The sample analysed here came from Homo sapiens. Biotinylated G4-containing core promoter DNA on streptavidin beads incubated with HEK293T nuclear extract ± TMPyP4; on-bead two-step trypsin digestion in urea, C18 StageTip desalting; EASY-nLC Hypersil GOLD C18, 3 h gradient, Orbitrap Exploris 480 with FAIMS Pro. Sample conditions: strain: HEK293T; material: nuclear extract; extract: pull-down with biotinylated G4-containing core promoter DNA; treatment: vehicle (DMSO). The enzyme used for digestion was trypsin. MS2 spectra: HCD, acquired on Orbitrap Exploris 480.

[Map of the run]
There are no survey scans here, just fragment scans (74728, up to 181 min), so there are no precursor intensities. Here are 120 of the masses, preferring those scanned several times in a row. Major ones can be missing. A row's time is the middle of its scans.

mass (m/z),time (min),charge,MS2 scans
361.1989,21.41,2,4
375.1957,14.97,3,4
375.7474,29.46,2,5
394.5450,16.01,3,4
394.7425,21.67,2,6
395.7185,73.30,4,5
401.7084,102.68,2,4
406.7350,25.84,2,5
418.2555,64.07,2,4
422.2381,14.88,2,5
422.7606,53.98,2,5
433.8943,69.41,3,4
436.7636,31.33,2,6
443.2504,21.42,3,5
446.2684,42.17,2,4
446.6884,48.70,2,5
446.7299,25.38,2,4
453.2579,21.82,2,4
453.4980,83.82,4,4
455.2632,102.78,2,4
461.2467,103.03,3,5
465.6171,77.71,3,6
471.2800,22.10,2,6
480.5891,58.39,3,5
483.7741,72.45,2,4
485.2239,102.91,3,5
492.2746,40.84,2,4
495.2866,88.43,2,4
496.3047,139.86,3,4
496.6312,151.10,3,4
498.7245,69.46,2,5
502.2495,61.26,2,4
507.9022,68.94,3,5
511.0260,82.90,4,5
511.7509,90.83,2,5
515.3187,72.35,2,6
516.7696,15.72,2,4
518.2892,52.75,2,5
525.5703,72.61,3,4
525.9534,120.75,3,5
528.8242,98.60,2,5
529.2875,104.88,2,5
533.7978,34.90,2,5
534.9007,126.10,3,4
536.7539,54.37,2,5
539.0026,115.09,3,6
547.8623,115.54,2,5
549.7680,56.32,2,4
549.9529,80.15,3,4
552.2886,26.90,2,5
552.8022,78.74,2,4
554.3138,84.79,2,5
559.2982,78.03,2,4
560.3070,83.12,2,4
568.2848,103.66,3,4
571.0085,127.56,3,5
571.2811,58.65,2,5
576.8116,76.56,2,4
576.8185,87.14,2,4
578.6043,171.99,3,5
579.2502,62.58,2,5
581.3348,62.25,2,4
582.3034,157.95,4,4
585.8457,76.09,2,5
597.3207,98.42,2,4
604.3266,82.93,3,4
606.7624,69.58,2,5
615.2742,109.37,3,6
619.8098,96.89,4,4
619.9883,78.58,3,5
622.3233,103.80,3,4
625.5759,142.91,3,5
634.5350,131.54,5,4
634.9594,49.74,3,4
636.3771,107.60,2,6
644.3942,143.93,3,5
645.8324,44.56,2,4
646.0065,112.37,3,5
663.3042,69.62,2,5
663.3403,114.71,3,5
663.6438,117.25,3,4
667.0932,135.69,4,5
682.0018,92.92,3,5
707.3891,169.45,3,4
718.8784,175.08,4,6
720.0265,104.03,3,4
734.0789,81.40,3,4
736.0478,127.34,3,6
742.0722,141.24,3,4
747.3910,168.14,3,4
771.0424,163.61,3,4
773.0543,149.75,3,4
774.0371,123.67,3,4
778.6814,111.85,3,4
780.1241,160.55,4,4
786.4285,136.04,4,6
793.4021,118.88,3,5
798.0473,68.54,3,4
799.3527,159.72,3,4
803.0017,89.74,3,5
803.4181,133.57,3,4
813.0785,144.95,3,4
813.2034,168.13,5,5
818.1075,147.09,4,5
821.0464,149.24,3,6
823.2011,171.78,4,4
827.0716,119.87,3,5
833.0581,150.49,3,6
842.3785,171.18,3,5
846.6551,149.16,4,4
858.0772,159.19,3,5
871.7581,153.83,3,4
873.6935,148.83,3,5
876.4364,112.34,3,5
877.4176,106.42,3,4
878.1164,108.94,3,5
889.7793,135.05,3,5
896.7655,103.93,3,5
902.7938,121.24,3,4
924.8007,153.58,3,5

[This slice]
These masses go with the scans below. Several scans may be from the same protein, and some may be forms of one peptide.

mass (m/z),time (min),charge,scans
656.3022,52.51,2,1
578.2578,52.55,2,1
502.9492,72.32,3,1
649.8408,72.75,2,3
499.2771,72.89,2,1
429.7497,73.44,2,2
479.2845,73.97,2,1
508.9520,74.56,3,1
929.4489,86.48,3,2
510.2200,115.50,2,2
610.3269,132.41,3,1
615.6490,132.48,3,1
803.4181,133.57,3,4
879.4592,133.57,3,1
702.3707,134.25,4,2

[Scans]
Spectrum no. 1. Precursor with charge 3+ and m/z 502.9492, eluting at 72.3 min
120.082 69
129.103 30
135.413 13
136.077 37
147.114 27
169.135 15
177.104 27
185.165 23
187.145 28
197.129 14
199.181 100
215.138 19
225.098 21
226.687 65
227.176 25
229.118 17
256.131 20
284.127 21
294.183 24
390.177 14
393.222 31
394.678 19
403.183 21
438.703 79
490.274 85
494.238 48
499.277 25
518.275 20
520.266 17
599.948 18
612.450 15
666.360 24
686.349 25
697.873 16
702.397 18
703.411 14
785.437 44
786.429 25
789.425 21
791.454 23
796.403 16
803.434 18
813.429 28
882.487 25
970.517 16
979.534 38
Fragment annotation: no assignments
Likeliest peptide: unidentified

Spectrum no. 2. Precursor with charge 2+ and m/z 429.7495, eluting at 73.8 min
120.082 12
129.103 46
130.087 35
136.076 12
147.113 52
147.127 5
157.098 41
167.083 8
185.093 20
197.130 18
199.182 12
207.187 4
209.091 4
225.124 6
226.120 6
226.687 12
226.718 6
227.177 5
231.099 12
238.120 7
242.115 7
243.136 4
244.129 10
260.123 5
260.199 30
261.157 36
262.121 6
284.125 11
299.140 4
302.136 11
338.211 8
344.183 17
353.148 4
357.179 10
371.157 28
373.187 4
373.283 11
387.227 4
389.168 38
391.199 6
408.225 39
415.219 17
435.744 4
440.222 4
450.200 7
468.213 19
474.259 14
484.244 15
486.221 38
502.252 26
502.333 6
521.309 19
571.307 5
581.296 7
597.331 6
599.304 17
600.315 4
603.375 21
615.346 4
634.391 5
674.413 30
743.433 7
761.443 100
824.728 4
Fragment annotation:
- 147.113: y_1
- 260.199: y_2
- 373.283: y_3
- 502.333: y_4
- 603.375: y_5
- 674.413: y_6
- 761.443: y_7
- 185.093: b_2
- 357.179: b_4
- 486.221: b_5
- 599.304: b_6
- 129.103: y_1-H2O
- 130.087: y_1-NH3
- 743.433: y_7-H2O
- 167.083: b_2-H2O
- 238.120: b_3-H2O
- 468.213: b_5-H2O
- 581.296: b_6-H2O
- 157.098: a_2
- 199.182: II-CO internal
- 225.124: EI-H2O internal
- 227.177: II internal
- 231.099: TE internal
- 242.115: SAT-H2O internal
- 243.136: EI internal
- 260.123: SAT internal
- 284.125: ATE-H2O internal
- 302.136: ATE internal
- 344.183: TEI internal
- 389.168: SATE internal
- 415.219: ATEI internal
Likeliest peptide: PSATEIIK
Posterior probability: 0.99

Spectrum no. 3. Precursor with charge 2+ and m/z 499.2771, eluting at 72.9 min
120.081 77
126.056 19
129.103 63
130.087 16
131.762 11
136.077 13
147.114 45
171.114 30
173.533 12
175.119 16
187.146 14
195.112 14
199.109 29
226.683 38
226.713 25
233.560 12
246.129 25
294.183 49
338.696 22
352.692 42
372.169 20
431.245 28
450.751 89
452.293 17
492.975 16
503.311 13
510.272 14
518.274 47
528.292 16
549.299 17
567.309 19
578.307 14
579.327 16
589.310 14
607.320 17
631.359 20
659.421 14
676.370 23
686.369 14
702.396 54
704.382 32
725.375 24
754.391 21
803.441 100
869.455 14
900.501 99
Fragment annotation:
- 147.114: y_1
- 294.183: y_2
- 431.245: y_3
- 518.274: y_4
- 631.359: y_5
- 702.396: y_6
- 803.441: y_7
- 900.501: y_8
- 450.751: y_8²⁺
- 195.112: b_2
- 567.309: b_6
- 704.382: b_7
- 352.692: b_7²⁺
- 129.103: y_1-H2O
- 130.087: y_1-NH3
- 549.299: b_6-H2O
- 686.369: b_7-H2O
- 171.114: PT-CO internal
- 199.109: PT internal
- 372.169: SHF internal
- 607.320: PTAISH internal
- 120.081: imm F
Likeliest peptide: PPTAISHFK
Posterior probability: 0.99

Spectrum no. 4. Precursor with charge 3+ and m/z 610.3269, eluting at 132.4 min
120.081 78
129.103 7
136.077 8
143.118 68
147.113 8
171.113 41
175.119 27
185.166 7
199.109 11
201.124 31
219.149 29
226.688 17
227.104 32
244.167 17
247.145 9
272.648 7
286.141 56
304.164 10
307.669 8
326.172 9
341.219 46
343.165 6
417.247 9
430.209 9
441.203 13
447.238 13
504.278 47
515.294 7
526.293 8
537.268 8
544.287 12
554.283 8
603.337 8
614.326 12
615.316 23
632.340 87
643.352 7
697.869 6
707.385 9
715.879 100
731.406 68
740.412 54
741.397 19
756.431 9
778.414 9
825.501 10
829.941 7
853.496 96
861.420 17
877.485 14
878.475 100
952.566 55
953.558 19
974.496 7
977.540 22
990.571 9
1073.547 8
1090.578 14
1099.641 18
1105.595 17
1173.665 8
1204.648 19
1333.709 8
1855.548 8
Fragment annotation:
- 147.113: y_1
- 244.167: y_2
- 341.219: y_3
- 515.294: y_5
- 643.352: y_6
- 756.431: y_7
- 1105.595: y_10
- 1204.648: y_11
- 1333.709: y_12
- 715.879: y_13²⁺
- 829.941: y_15²⁺
- 171.113: b_2
- 286.141: b_3
- 974.496: b_9
- 1073.547: b_10
- 129.103: y_1-H2O
- 544.287: y_10-H2O²⁺
- 877.485: y_16-H2O²⁺
- 143.118: a_2
- 326.172: DIP internal
Likeliest peptide: GLDIPEVDLVIQSSPPK, carrying a sodium ion in place of a proton (+21.982 Da) at an undetermined site
Posterior probability: 0.90

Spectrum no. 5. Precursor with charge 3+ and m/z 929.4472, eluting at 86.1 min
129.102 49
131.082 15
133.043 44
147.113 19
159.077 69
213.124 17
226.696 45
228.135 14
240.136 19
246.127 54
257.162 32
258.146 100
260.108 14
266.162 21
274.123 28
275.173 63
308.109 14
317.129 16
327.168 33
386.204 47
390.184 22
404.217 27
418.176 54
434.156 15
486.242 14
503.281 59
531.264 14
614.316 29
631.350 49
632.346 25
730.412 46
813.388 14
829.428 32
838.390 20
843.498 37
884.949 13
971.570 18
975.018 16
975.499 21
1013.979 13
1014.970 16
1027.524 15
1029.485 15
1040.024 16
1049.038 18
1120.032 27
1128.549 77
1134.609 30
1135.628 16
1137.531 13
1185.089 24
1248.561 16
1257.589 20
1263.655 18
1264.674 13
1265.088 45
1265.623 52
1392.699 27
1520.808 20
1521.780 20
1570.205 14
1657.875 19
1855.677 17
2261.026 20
Fragment annotation:
- 147.113: y_1
- 275.173: y_2
- 404.217: y_3
- 503.281: y_4
- 631.350: y_5
- 730.412: y_6
- 843.498: y_7
- 971.570: y_8
- 1134.609: y_9
- 1263.655: y_10
- 1392.699: y_11
- 1520.808: y_12
- 1657.875: y_13
- 829.428: y_13²⁺
- 1128.549: y_17²⁺
- 1185.089: y_18²⁺
- 1265.088: y_19²⁺
- 159.077: b_2
- 258.146: b_3
- 418.176: b_4
- 531.264: b_5
- 129.102: y_1-H2O
- 257.162: y_2-H2O
- 386.204: y_3-H2O
- 614.316: y_5-NH3
- 884.949: y_14-NH3²⁺
- 1040.024: y_16-NH3²⁺
- 1120.032: y_17-NH3²⁺
- 240.136: b_3-H2O
- 131.082: a_2
- 390.184: a_4
- 228.135: VQ internal
- 246.127: C[Carbamidomethyl]I-CO internal
- 260.108: VC[Carbamidomethyl] internal
- 266.162: HK internal
- 274.123: C[Carbamidomethyl]I internal
- 308.109: C[Carbamidomethyl]F internal
- 317.129: GVC[Carbamidomethyl] internal
- 434.156: C[Carbamidomethyl]IC[Carbamidomethyl] internal
- 133.043: imm C(cam)
Likeliest peptide: TGVC[Carbamidomethyl]IC[Carbamidomethyl]FYQHKEEYQLVQVEQK
Posterior probability: 0.99

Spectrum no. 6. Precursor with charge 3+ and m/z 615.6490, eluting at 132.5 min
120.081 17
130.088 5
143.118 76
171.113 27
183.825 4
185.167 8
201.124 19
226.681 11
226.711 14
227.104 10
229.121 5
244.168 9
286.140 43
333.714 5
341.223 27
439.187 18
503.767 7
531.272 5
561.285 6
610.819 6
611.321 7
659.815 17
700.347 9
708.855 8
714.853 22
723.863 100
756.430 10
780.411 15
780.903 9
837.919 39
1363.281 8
Relative to scan 4, this peptide measures about 15.97 Da heavier. Shared peaks include scan 4's b_2, b_3, y_2, y_3 and y_7. Moved by the same mass, divided by the ion's charge: that scan's y_13²⁺ to 723.863, y_15²⁺ to 837.919.
Fragment annotation:
- 244.168: y_2
- 341.223: y_3
- 756.430: y_7
- 561.285: y_10²⁺
- 610.819: y_11²⁺
- 723.863: y_13²⁺
- 780.411: y_14²⁺
- 837.919: y_15²⁺
- 171.113: b_2
- 286.140: b_3
- 130.088: y_1-NH3
- 714.853: y_13-H2O²⁺
- 143.118: a_2
- 201.124: LD-CO internal
- 227.104: PE internal
- 229.121: LD internal
- 611.321: y_11²⁺+i
Likeliest peptide: GLDIPEVDLVIQSSPPK plus a calcium ion in place of two protons (+37.947 Da), site not determined
Posterior probability: 0.90

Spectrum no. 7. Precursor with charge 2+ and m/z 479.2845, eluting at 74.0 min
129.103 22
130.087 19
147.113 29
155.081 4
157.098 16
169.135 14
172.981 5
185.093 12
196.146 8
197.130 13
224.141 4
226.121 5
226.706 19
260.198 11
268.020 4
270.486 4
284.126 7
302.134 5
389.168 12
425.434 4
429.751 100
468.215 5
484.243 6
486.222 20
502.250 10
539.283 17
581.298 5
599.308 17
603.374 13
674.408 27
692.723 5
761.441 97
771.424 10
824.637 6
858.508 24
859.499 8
Compared with scan 2, the neutral mass is about 99.07 Da heavier. Recurring here: that scan's y_1, y_2, y_5, y_6 and y_7.
Fragment annotation:
- 147.113: y_1
- 260.198: y_2
- 603.374: y_5
- 674.408: y_6
- 761.441: y_7
- 429.751: y_8²⁺
- 197.130: b_2
- 129.103: y_1-H2O
- 130.087: y_1-NH3
- 169.135: a_2
- 157.098: PS-CO internal
- 185.093: PS internal
- 284.126: ATE-H2O internal
- 302.134: ATE internal
- 389.168: SATE internal
- 486.222: PSATE internal
- 599.308: PSATEI internal
Likeliest peptide: VPSATEIIK
Posterior probability: 0.99

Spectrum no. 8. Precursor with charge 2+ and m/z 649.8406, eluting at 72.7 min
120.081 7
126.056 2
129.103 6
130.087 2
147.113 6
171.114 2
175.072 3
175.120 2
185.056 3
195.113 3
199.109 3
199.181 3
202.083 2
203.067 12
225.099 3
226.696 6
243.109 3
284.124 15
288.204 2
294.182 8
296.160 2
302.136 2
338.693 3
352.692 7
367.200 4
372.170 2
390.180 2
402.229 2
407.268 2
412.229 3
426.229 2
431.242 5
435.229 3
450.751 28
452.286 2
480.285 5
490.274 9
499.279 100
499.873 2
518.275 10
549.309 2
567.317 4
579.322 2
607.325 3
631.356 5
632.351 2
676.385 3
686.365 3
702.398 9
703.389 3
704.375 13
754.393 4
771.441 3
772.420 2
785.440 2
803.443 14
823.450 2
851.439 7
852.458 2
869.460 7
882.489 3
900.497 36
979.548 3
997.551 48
Against scan 3, this peptide measures about 301.13 Da heavier. The peaks in common include scan 3's y_2, y_3, y_4, y_5, y_6, y_7, y_8 and y_8²⁺.
Fragment annotation:
- 147.113: y_1
- 294.182: y_2
- 431.242: y_3
- 518.275: y_4
- 631.356: y_5
- 702.398: y_6
- 803.443: y_7
- 402.229: y_7²⁺
- 900.497: y_8
- 450.751: y_8²⁺
- 997.551: y_9
- 499.279: y_9²⁺
- 203.067: b_2
- 302.136: b_3
- 129.103: y_1-H2O
- 130.087: y_1-NH3
- 785.440: y_7-H2O
- 882.489: y_8-H2O
- 979.548: y_9-H2O
- 490.274: y_9-H2O²⁺
- 185.056: b_2-H2O
- 284.124: b_3-H2O
- 175.072: a_2
- 171.114: PT-CO internal
- 195.113: PP internal
- 199.109: PT internal
- 225.099: SH internal
- 296.160: PPT internal
- 367.200: PPTA internal
- 372.170: SHF internal
- 480.285: PPTAI internal
- 567.317: PPTAIS internal
- 607.325: PTAISH internal
- 120.081: imm F
Likeliest peptide: DSVPPTAISHFK
Posterior probability: 0.99

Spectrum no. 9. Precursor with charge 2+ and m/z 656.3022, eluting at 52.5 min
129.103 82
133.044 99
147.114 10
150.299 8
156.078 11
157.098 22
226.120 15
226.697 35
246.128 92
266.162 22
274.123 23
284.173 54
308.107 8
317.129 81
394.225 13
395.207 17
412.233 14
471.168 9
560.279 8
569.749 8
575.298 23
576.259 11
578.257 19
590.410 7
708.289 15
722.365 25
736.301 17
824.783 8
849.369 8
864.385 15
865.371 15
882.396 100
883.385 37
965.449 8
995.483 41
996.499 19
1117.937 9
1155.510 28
Fragment annotation:
- 147.114: y_1
- 284.173: y_2
- 412.233: y_3
- 575.298: y_4
- 722.365: y_5
- 882.396: y_6
- 995.483: y_7
- 1155.510: y_8
- 578.257: y_8²⁺
- 157.098: b_2
- 317.129: b_3
- 266.162: y_2-H2O
- 395.207: y_3-NH3
- 865.371: y_6-NH3
- 569.749: y_8-NH3²⁺
- 129.103: a_2
- 246.128: C[Carbamidomethyl]I-CO internal
- 274.123: C[Carbamidomethyl]I internal
- 308.107: C[Carbamidomethyl]F internal
- 576.259: FYQH internal
- 133.044: imm C(cam)
Likeliest peptide: GVC[Carbamidomethyl]IC[Carbamidomethyl]FYQHK
Posterior probability: 0.99

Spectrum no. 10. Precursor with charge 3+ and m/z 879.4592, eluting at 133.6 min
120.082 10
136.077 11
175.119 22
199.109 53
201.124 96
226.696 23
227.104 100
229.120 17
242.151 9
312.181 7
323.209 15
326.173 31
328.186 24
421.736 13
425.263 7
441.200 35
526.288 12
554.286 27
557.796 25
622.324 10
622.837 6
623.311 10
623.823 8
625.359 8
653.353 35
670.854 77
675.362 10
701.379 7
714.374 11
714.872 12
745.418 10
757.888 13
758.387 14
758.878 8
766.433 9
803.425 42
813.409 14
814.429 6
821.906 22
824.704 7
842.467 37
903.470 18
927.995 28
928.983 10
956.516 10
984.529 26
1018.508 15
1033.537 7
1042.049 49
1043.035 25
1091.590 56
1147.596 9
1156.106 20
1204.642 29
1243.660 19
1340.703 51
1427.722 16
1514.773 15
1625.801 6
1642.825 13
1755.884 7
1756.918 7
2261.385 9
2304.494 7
Fragment annotation:
- 175.119: y_1
- 312.181: y_2
- 425.263: y_3
- 675.362: y_5
- 903.470: y_7
- 1018.508: y_8
- 1243.660: y_10
- 622.324: y_10²⁺
- 1340.703: y_11
- 670.854: y_11²⁺
- 1427.722: y_12
- 714.374: y_12²⁺
- 1514.773: y_13
- 757.888: y_13²⁺
- 1642.825: y_14
- 821.906: y_14²⁺
- 1755.884: y_15
- 927.995: y_16²⁺
- 984.529: y_17²⁺
- 1042.049: y_18²⁺
- 1091.590: y_19²⁺
- 1156.106: y_20²⁺
- 1204.642: y_21²⁺
- 803.425: y_21³⁺
- 229.120: b_2
- 326.173: b_3
- 554.286: b_5
- 1625.801: y_14-NH3
- 813.409: y_14-NH3²⁺
- 1033.537: y_18-NH3²⁺
- 1147.596: y_20-NH3²⁺
- 201.124: a_2
- 526.288: a_5
- 199.109: PE-CO internal
- 227.104: PE internal
- 242.151: IQ internal
- 323.209: PPK internal
- 328.186: VDL internal
- 441.200: PEVD internal
- 653.353: PEVDLV internal
- 136.077: imm Y
- 714.872: y_12²⁺+i
- 758.387: y_13²⁺+i
Likeliest peptide: DIPEVDLVIQSSPPKDVESYIHR
Posterior probability: 0.99

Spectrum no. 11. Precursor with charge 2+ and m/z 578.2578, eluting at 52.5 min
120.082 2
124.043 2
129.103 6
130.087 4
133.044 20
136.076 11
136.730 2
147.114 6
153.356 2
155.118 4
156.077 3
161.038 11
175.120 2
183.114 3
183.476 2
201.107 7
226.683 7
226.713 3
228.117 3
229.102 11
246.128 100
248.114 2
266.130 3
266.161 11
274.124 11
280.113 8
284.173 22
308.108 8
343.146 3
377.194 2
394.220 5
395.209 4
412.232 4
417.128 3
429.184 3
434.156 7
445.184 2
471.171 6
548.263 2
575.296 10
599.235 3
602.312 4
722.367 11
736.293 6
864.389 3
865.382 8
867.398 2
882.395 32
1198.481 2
Relative to scan 9, this peptide measures about 156.09 Da lighter. The peaks in common include that scan's y_1, y_2, y_3, y_4, y_5 and y_6.
Fragment annotation:
- 147.114: y_1
- 284.173: y_2
- 412.232: y_3
- 575.296: y_4
- 722.367: y_5
- 882.395: y_6
- 274.124: b_2
- 434.156: b_3
- 129.103: y_1-H2O
- 130.087: y_1-NH3
- 266.161: y_2-H2O
- 394.220: y_3-H2O
- 395.209: y_3-NH3
- 865.382: y_6-NH3
- 133.044: a_1
- 246.128: a_2
- 280.113: C[Carbamidomethyl]F-CO internal
- 308.108: C[Carbamidomethyl]F internal
- 471.171: C[Carbamidomethyl]FY internal
- 599.235: C[Carbamidomethyl]FYQ internal
- 120.082: imm F
- 136.076: imm Y
Likeliest peptide: C[Carbamidomethyl]IC[Carbamidomethyl]FYQHK
Posterior probability: 0.99

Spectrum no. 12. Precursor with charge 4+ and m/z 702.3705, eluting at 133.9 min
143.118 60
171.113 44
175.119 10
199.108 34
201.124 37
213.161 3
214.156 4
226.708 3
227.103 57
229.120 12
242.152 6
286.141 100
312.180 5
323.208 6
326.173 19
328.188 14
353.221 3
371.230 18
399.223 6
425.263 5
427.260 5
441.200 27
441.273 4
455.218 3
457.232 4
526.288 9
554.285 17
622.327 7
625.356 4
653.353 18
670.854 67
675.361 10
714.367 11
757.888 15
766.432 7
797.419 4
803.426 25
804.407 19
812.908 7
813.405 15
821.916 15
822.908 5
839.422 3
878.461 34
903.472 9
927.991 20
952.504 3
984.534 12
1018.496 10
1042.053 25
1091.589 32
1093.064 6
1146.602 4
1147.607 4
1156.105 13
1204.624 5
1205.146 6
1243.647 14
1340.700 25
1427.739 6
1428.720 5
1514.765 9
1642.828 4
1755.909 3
Relative to scan 10, the neutral mass is about 170.10 Da heavier. The peaks in common include scan 10's y_15, y_16²⁺, y_17²⁺, y_18²⁺, y_19²⁺, y_20²⁺, y_21²⁺ and y_21³⁺. Moved by the same mass: that scan's b_2 to 399.223 (b_4 here).
Fragment annotation:
- 175.119: y_1
- 312.180: y_2
- 425.263: y_3
- 675.361: y_5
- 804.407: y_6
- 903.472: y_7
- 1018.496: y_8
- 1146.602: y_9
- 1243.647: y_10
- 622.327: y_10²⁺
- 1340.700: y_11
- 670.854: y_11²⁺
- 1427.739: y_12
- 714.367: y_12²⁺
- 1514.765: y_13
- 757.888: y_13²⁺
- 1642.828: y_14
- 821.916: y_14²⁺
- 1755.909: y_15
- 878.461: y_15²⁺
- 927.991: y_16²⁺
- 984.534: y_17²⁺
- 1042.053: y_18²⁺
- 1091.589: y_19²⁺
- 1156.105: y_20²⁺
- 1204.624: y_21²⁺
- 803.426: y_21³⁺
- 171.113: b_2
- 286.141: b_3
- 399.223: b_4
- 839.422: b_8
- 952.504: b_9
- 812.908: y_14-H2O²⁺
- 813.405: y_14-NH3²⁺
- 143.118: a_2
- 371.230: a_4
- 199.108: PE-CO internal
- 201.124: LD-CO internal
- 213.161: LV internal
- 214.156: IQ-CO internal
- 227.103: PE internal
- 229.120: LD internal
- 242.152: IQ internal
- 323.208: PPK internal
- 326.173: DIP internal
- 328.188: VDL internal
- 427.260: VDLV internal
- 441.200: PEVD internal
- 441.273: DLVI internal
- 455.218: DIPE internal
- 457.232: EVDL internal
- 554.285: PEVDL internal
- 653.353: PEVDLV internal
- 1147.607: y_9+i
Likeliest peptide: GLDIPEVDLVIQSSPPKDVESYIHR
Posterior probability: 0.99

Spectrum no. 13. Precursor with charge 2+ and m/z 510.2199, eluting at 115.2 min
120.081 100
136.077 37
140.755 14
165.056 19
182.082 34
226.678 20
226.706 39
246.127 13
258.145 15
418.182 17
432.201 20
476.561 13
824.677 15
Fragment annotation:
- 182.082: y_1
- 258.145: b_3
- 418.182: b_4
- 120.081: imm F
- 136.077: imm Y
Likeliest peptide: TGVC[Carbamidomethyl]IC[Carbamidomethyl]FY
Posterior probability: 0.65
Competing matches: none of these, probability 0.35

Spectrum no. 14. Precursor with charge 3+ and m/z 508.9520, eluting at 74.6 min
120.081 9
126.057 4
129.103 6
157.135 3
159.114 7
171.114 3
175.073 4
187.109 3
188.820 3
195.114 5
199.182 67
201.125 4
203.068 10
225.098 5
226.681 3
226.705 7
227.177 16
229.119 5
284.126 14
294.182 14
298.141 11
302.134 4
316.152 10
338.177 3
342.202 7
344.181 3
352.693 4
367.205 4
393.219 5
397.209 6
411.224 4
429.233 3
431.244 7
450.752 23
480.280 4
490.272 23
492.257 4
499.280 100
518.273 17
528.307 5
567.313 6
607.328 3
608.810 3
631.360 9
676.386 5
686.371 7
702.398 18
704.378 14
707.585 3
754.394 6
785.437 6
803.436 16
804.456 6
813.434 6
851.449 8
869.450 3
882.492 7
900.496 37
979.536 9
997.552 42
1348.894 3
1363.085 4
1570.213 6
Compared with scan 8, this peptide measures about 226.17 Da heavier. Recurring here: that scan's y_4, y_5, y_6, y_7, y_8, y_8²⁺, y_9 and y_9²⁺. Moved by the same mass: scan 8's b_2 to 429.233 (b_4 here), b_3 to 528.307 (b_5 here).
Fragment annotation:
- 294.182: y_2
- 431.244: y_3
- 518.273: y_4
- 631.360: y_5
- 702.398: y_6
- 803.436: y_7
- 900.496: y_8
- 450.752: y_8²⁺
- 997.552: y_9
- 499.280: y_9²⁺
- 227.177: b_2
- 342.202: b_3
- 429.233: b_4
- 528.307: b_5
- 129.103: y_1-H2O
- 785.437: y_7-H2O
- 393.219: y_7-H2O²⁺
- 882.492: y_8-H2O
- 979.536: y_9-H2O
- 490.272: y_9-H2O²⁺
- 411.224: b_4-H2O
- 607.328: b_12-H2O²⁺
- 199.182: a_2
- 159.114: SV-CO internal
- 175.073: DS-CO internal
- 187.109: SV internal
- 195.114: PP internal
- 201.125: IS internal
- 203.068: DS internal
- 225.098: SH internal
- 229.119: LD internal
- 284.126: DSV-H2O internal
- 298.141: LDS-H2O internal
- 302.134: DSV internal
- 316.152: LDS internal
- 567.313: PPTAIS internal
- 120.081: imm F
Likeliest peptide: LLDSVPPTAISHFK
Posterior probability: 0.99

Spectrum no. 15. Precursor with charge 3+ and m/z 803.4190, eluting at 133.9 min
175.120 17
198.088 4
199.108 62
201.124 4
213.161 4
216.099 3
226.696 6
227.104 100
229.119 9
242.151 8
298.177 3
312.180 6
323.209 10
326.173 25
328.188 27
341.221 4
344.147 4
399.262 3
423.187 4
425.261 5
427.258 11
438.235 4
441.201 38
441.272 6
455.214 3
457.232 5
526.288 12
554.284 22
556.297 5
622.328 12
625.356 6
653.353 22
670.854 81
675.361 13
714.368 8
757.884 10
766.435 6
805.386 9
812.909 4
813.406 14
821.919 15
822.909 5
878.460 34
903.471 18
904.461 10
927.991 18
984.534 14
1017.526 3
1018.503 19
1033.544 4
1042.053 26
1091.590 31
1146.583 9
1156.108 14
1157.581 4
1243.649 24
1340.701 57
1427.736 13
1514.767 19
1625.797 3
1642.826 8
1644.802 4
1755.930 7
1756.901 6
Against scan 10, this peptide measures about 228.12 Da lighter. Shared peaks include that scan's y_13²⁺, y_14, y_14²⁺, y_16²⁺, y_17²⁺, y_18²⁺, y_19²⁺ and y_20²⁺. Shifted by that mass: scan 10's b_5 to 326.173 (b_3 here).
Fragment annotation:
- 175.120: y_1
- 312.180: y_2
- 425.261: y_3
- 675.361: y_5
- 903.471: y_7
- 1018.503: y_8
- 1146.583: y_9
- 1243.649: y_10
- 622.328: y_10²⁺
- 1340.701: y_11
- 670.854: y_11²⁺
- 1427.736: y_12
- 714.368: y_12²⁺
- 1514.767: y_13
- 757.884: y_13²⁺
- 1642.826: y_14
- 821.919: y_14²⁺
- 1755.930: y_15
- 878.460: y_15²⁺
- 927.991: y_16²⁺
- 984.534: y_17²⁺
- 1042.053: y_18²⁺
- 1091.590: y_19²⁺
- 1156.108: y_20²⁺
- 227.104: b_2
- 326.173: b_3
- 441.201: b_4
- 554.284: b_5
- 653.353: b_6
- 766.435: b_7
- 1625.797: y_14-NH3
- 812.909: y_14-H2O²⁺
- 813.406: y_14-NH3²⁺
- 1033.544: y_18-NH3²⁺
- 423.187: b_4-H2O
- 199.108: a_2
- 298.177: a_3
- 526.288: a_5
- 625.356: a_6
- 198.088: QS-H2O internal
- 201.124: EV-CO internal
- 213.161: LV internal
- 216.099: QS internal
- 229.119: EV internal
- 242.151: IQ internal
- 323.209: PPK internal
- 328.188: VDL internal
- 341.221: VIQ internal
- 344.147: EVD internal
- 427.258: VDLV internal
- 438.235: PPKD internal
- 441.272: DLVI internal
- 457.232: EVDL internal
Likeliest peptide: PEVDLVIQSSPPKDVESYIHR
Posterior probability: 0.99

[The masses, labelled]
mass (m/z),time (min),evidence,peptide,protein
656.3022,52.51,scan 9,GVC[Carbamidomethyl]IC[Carbamidomethyl]FYQHK,DDX21
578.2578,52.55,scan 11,C[Carbamidomethyl]IC[Carbamidomethyl]FYQHK,DDX21
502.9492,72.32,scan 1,not assigned,-
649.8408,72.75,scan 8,DSVPPTAISHFK,DDX21
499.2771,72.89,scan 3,PPTAISHFK,DDX21
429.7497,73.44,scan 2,PSATEIIK,DDX21
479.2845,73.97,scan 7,VPSATEIIK,DDX21
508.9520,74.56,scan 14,LLDSVPPTAISHFK,DDX21
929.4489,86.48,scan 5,TGVC[Carbamidomethyl]IC[Carbamidomethyl]FYQHKEEYQLVQVEQK,DDX21
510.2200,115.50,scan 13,TGVC[Carbamidomethyl]IC[Carbamidomethyl]FY (uncertain),"DDX21, if the peptide is right"
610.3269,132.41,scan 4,GLDIPEVDLVIQSSPPK + a sodium ion in place of a proton (+21.982 Da) (site open),DDX21
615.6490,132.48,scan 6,"GLDIPEVDLVIQSSPPK, carrying a calcium ion in place of two protons (+37.947 Da) at an undetermined site",DDX21
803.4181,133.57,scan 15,PEVDLVIQSSPPKDVESYIHR,DDX21
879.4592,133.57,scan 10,DIPEVDLVIQSSPPKDVESYIHR,DDX21
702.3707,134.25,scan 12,GLDIPEVDLVIQSSPPKDVESYIHR,DDX21

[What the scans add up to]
- Scans 2, 3, 4, 5, 6, 7, 8, 9, 10, 11, 12, 14 and 15: 12 peptides of Nucleolar RNA helicase 2 (DDX21, Q9NR30). These scans cover residues 500-524, 534-555, 565-573 and 582-595 of its 783 residues. Scan 13 may belong here too.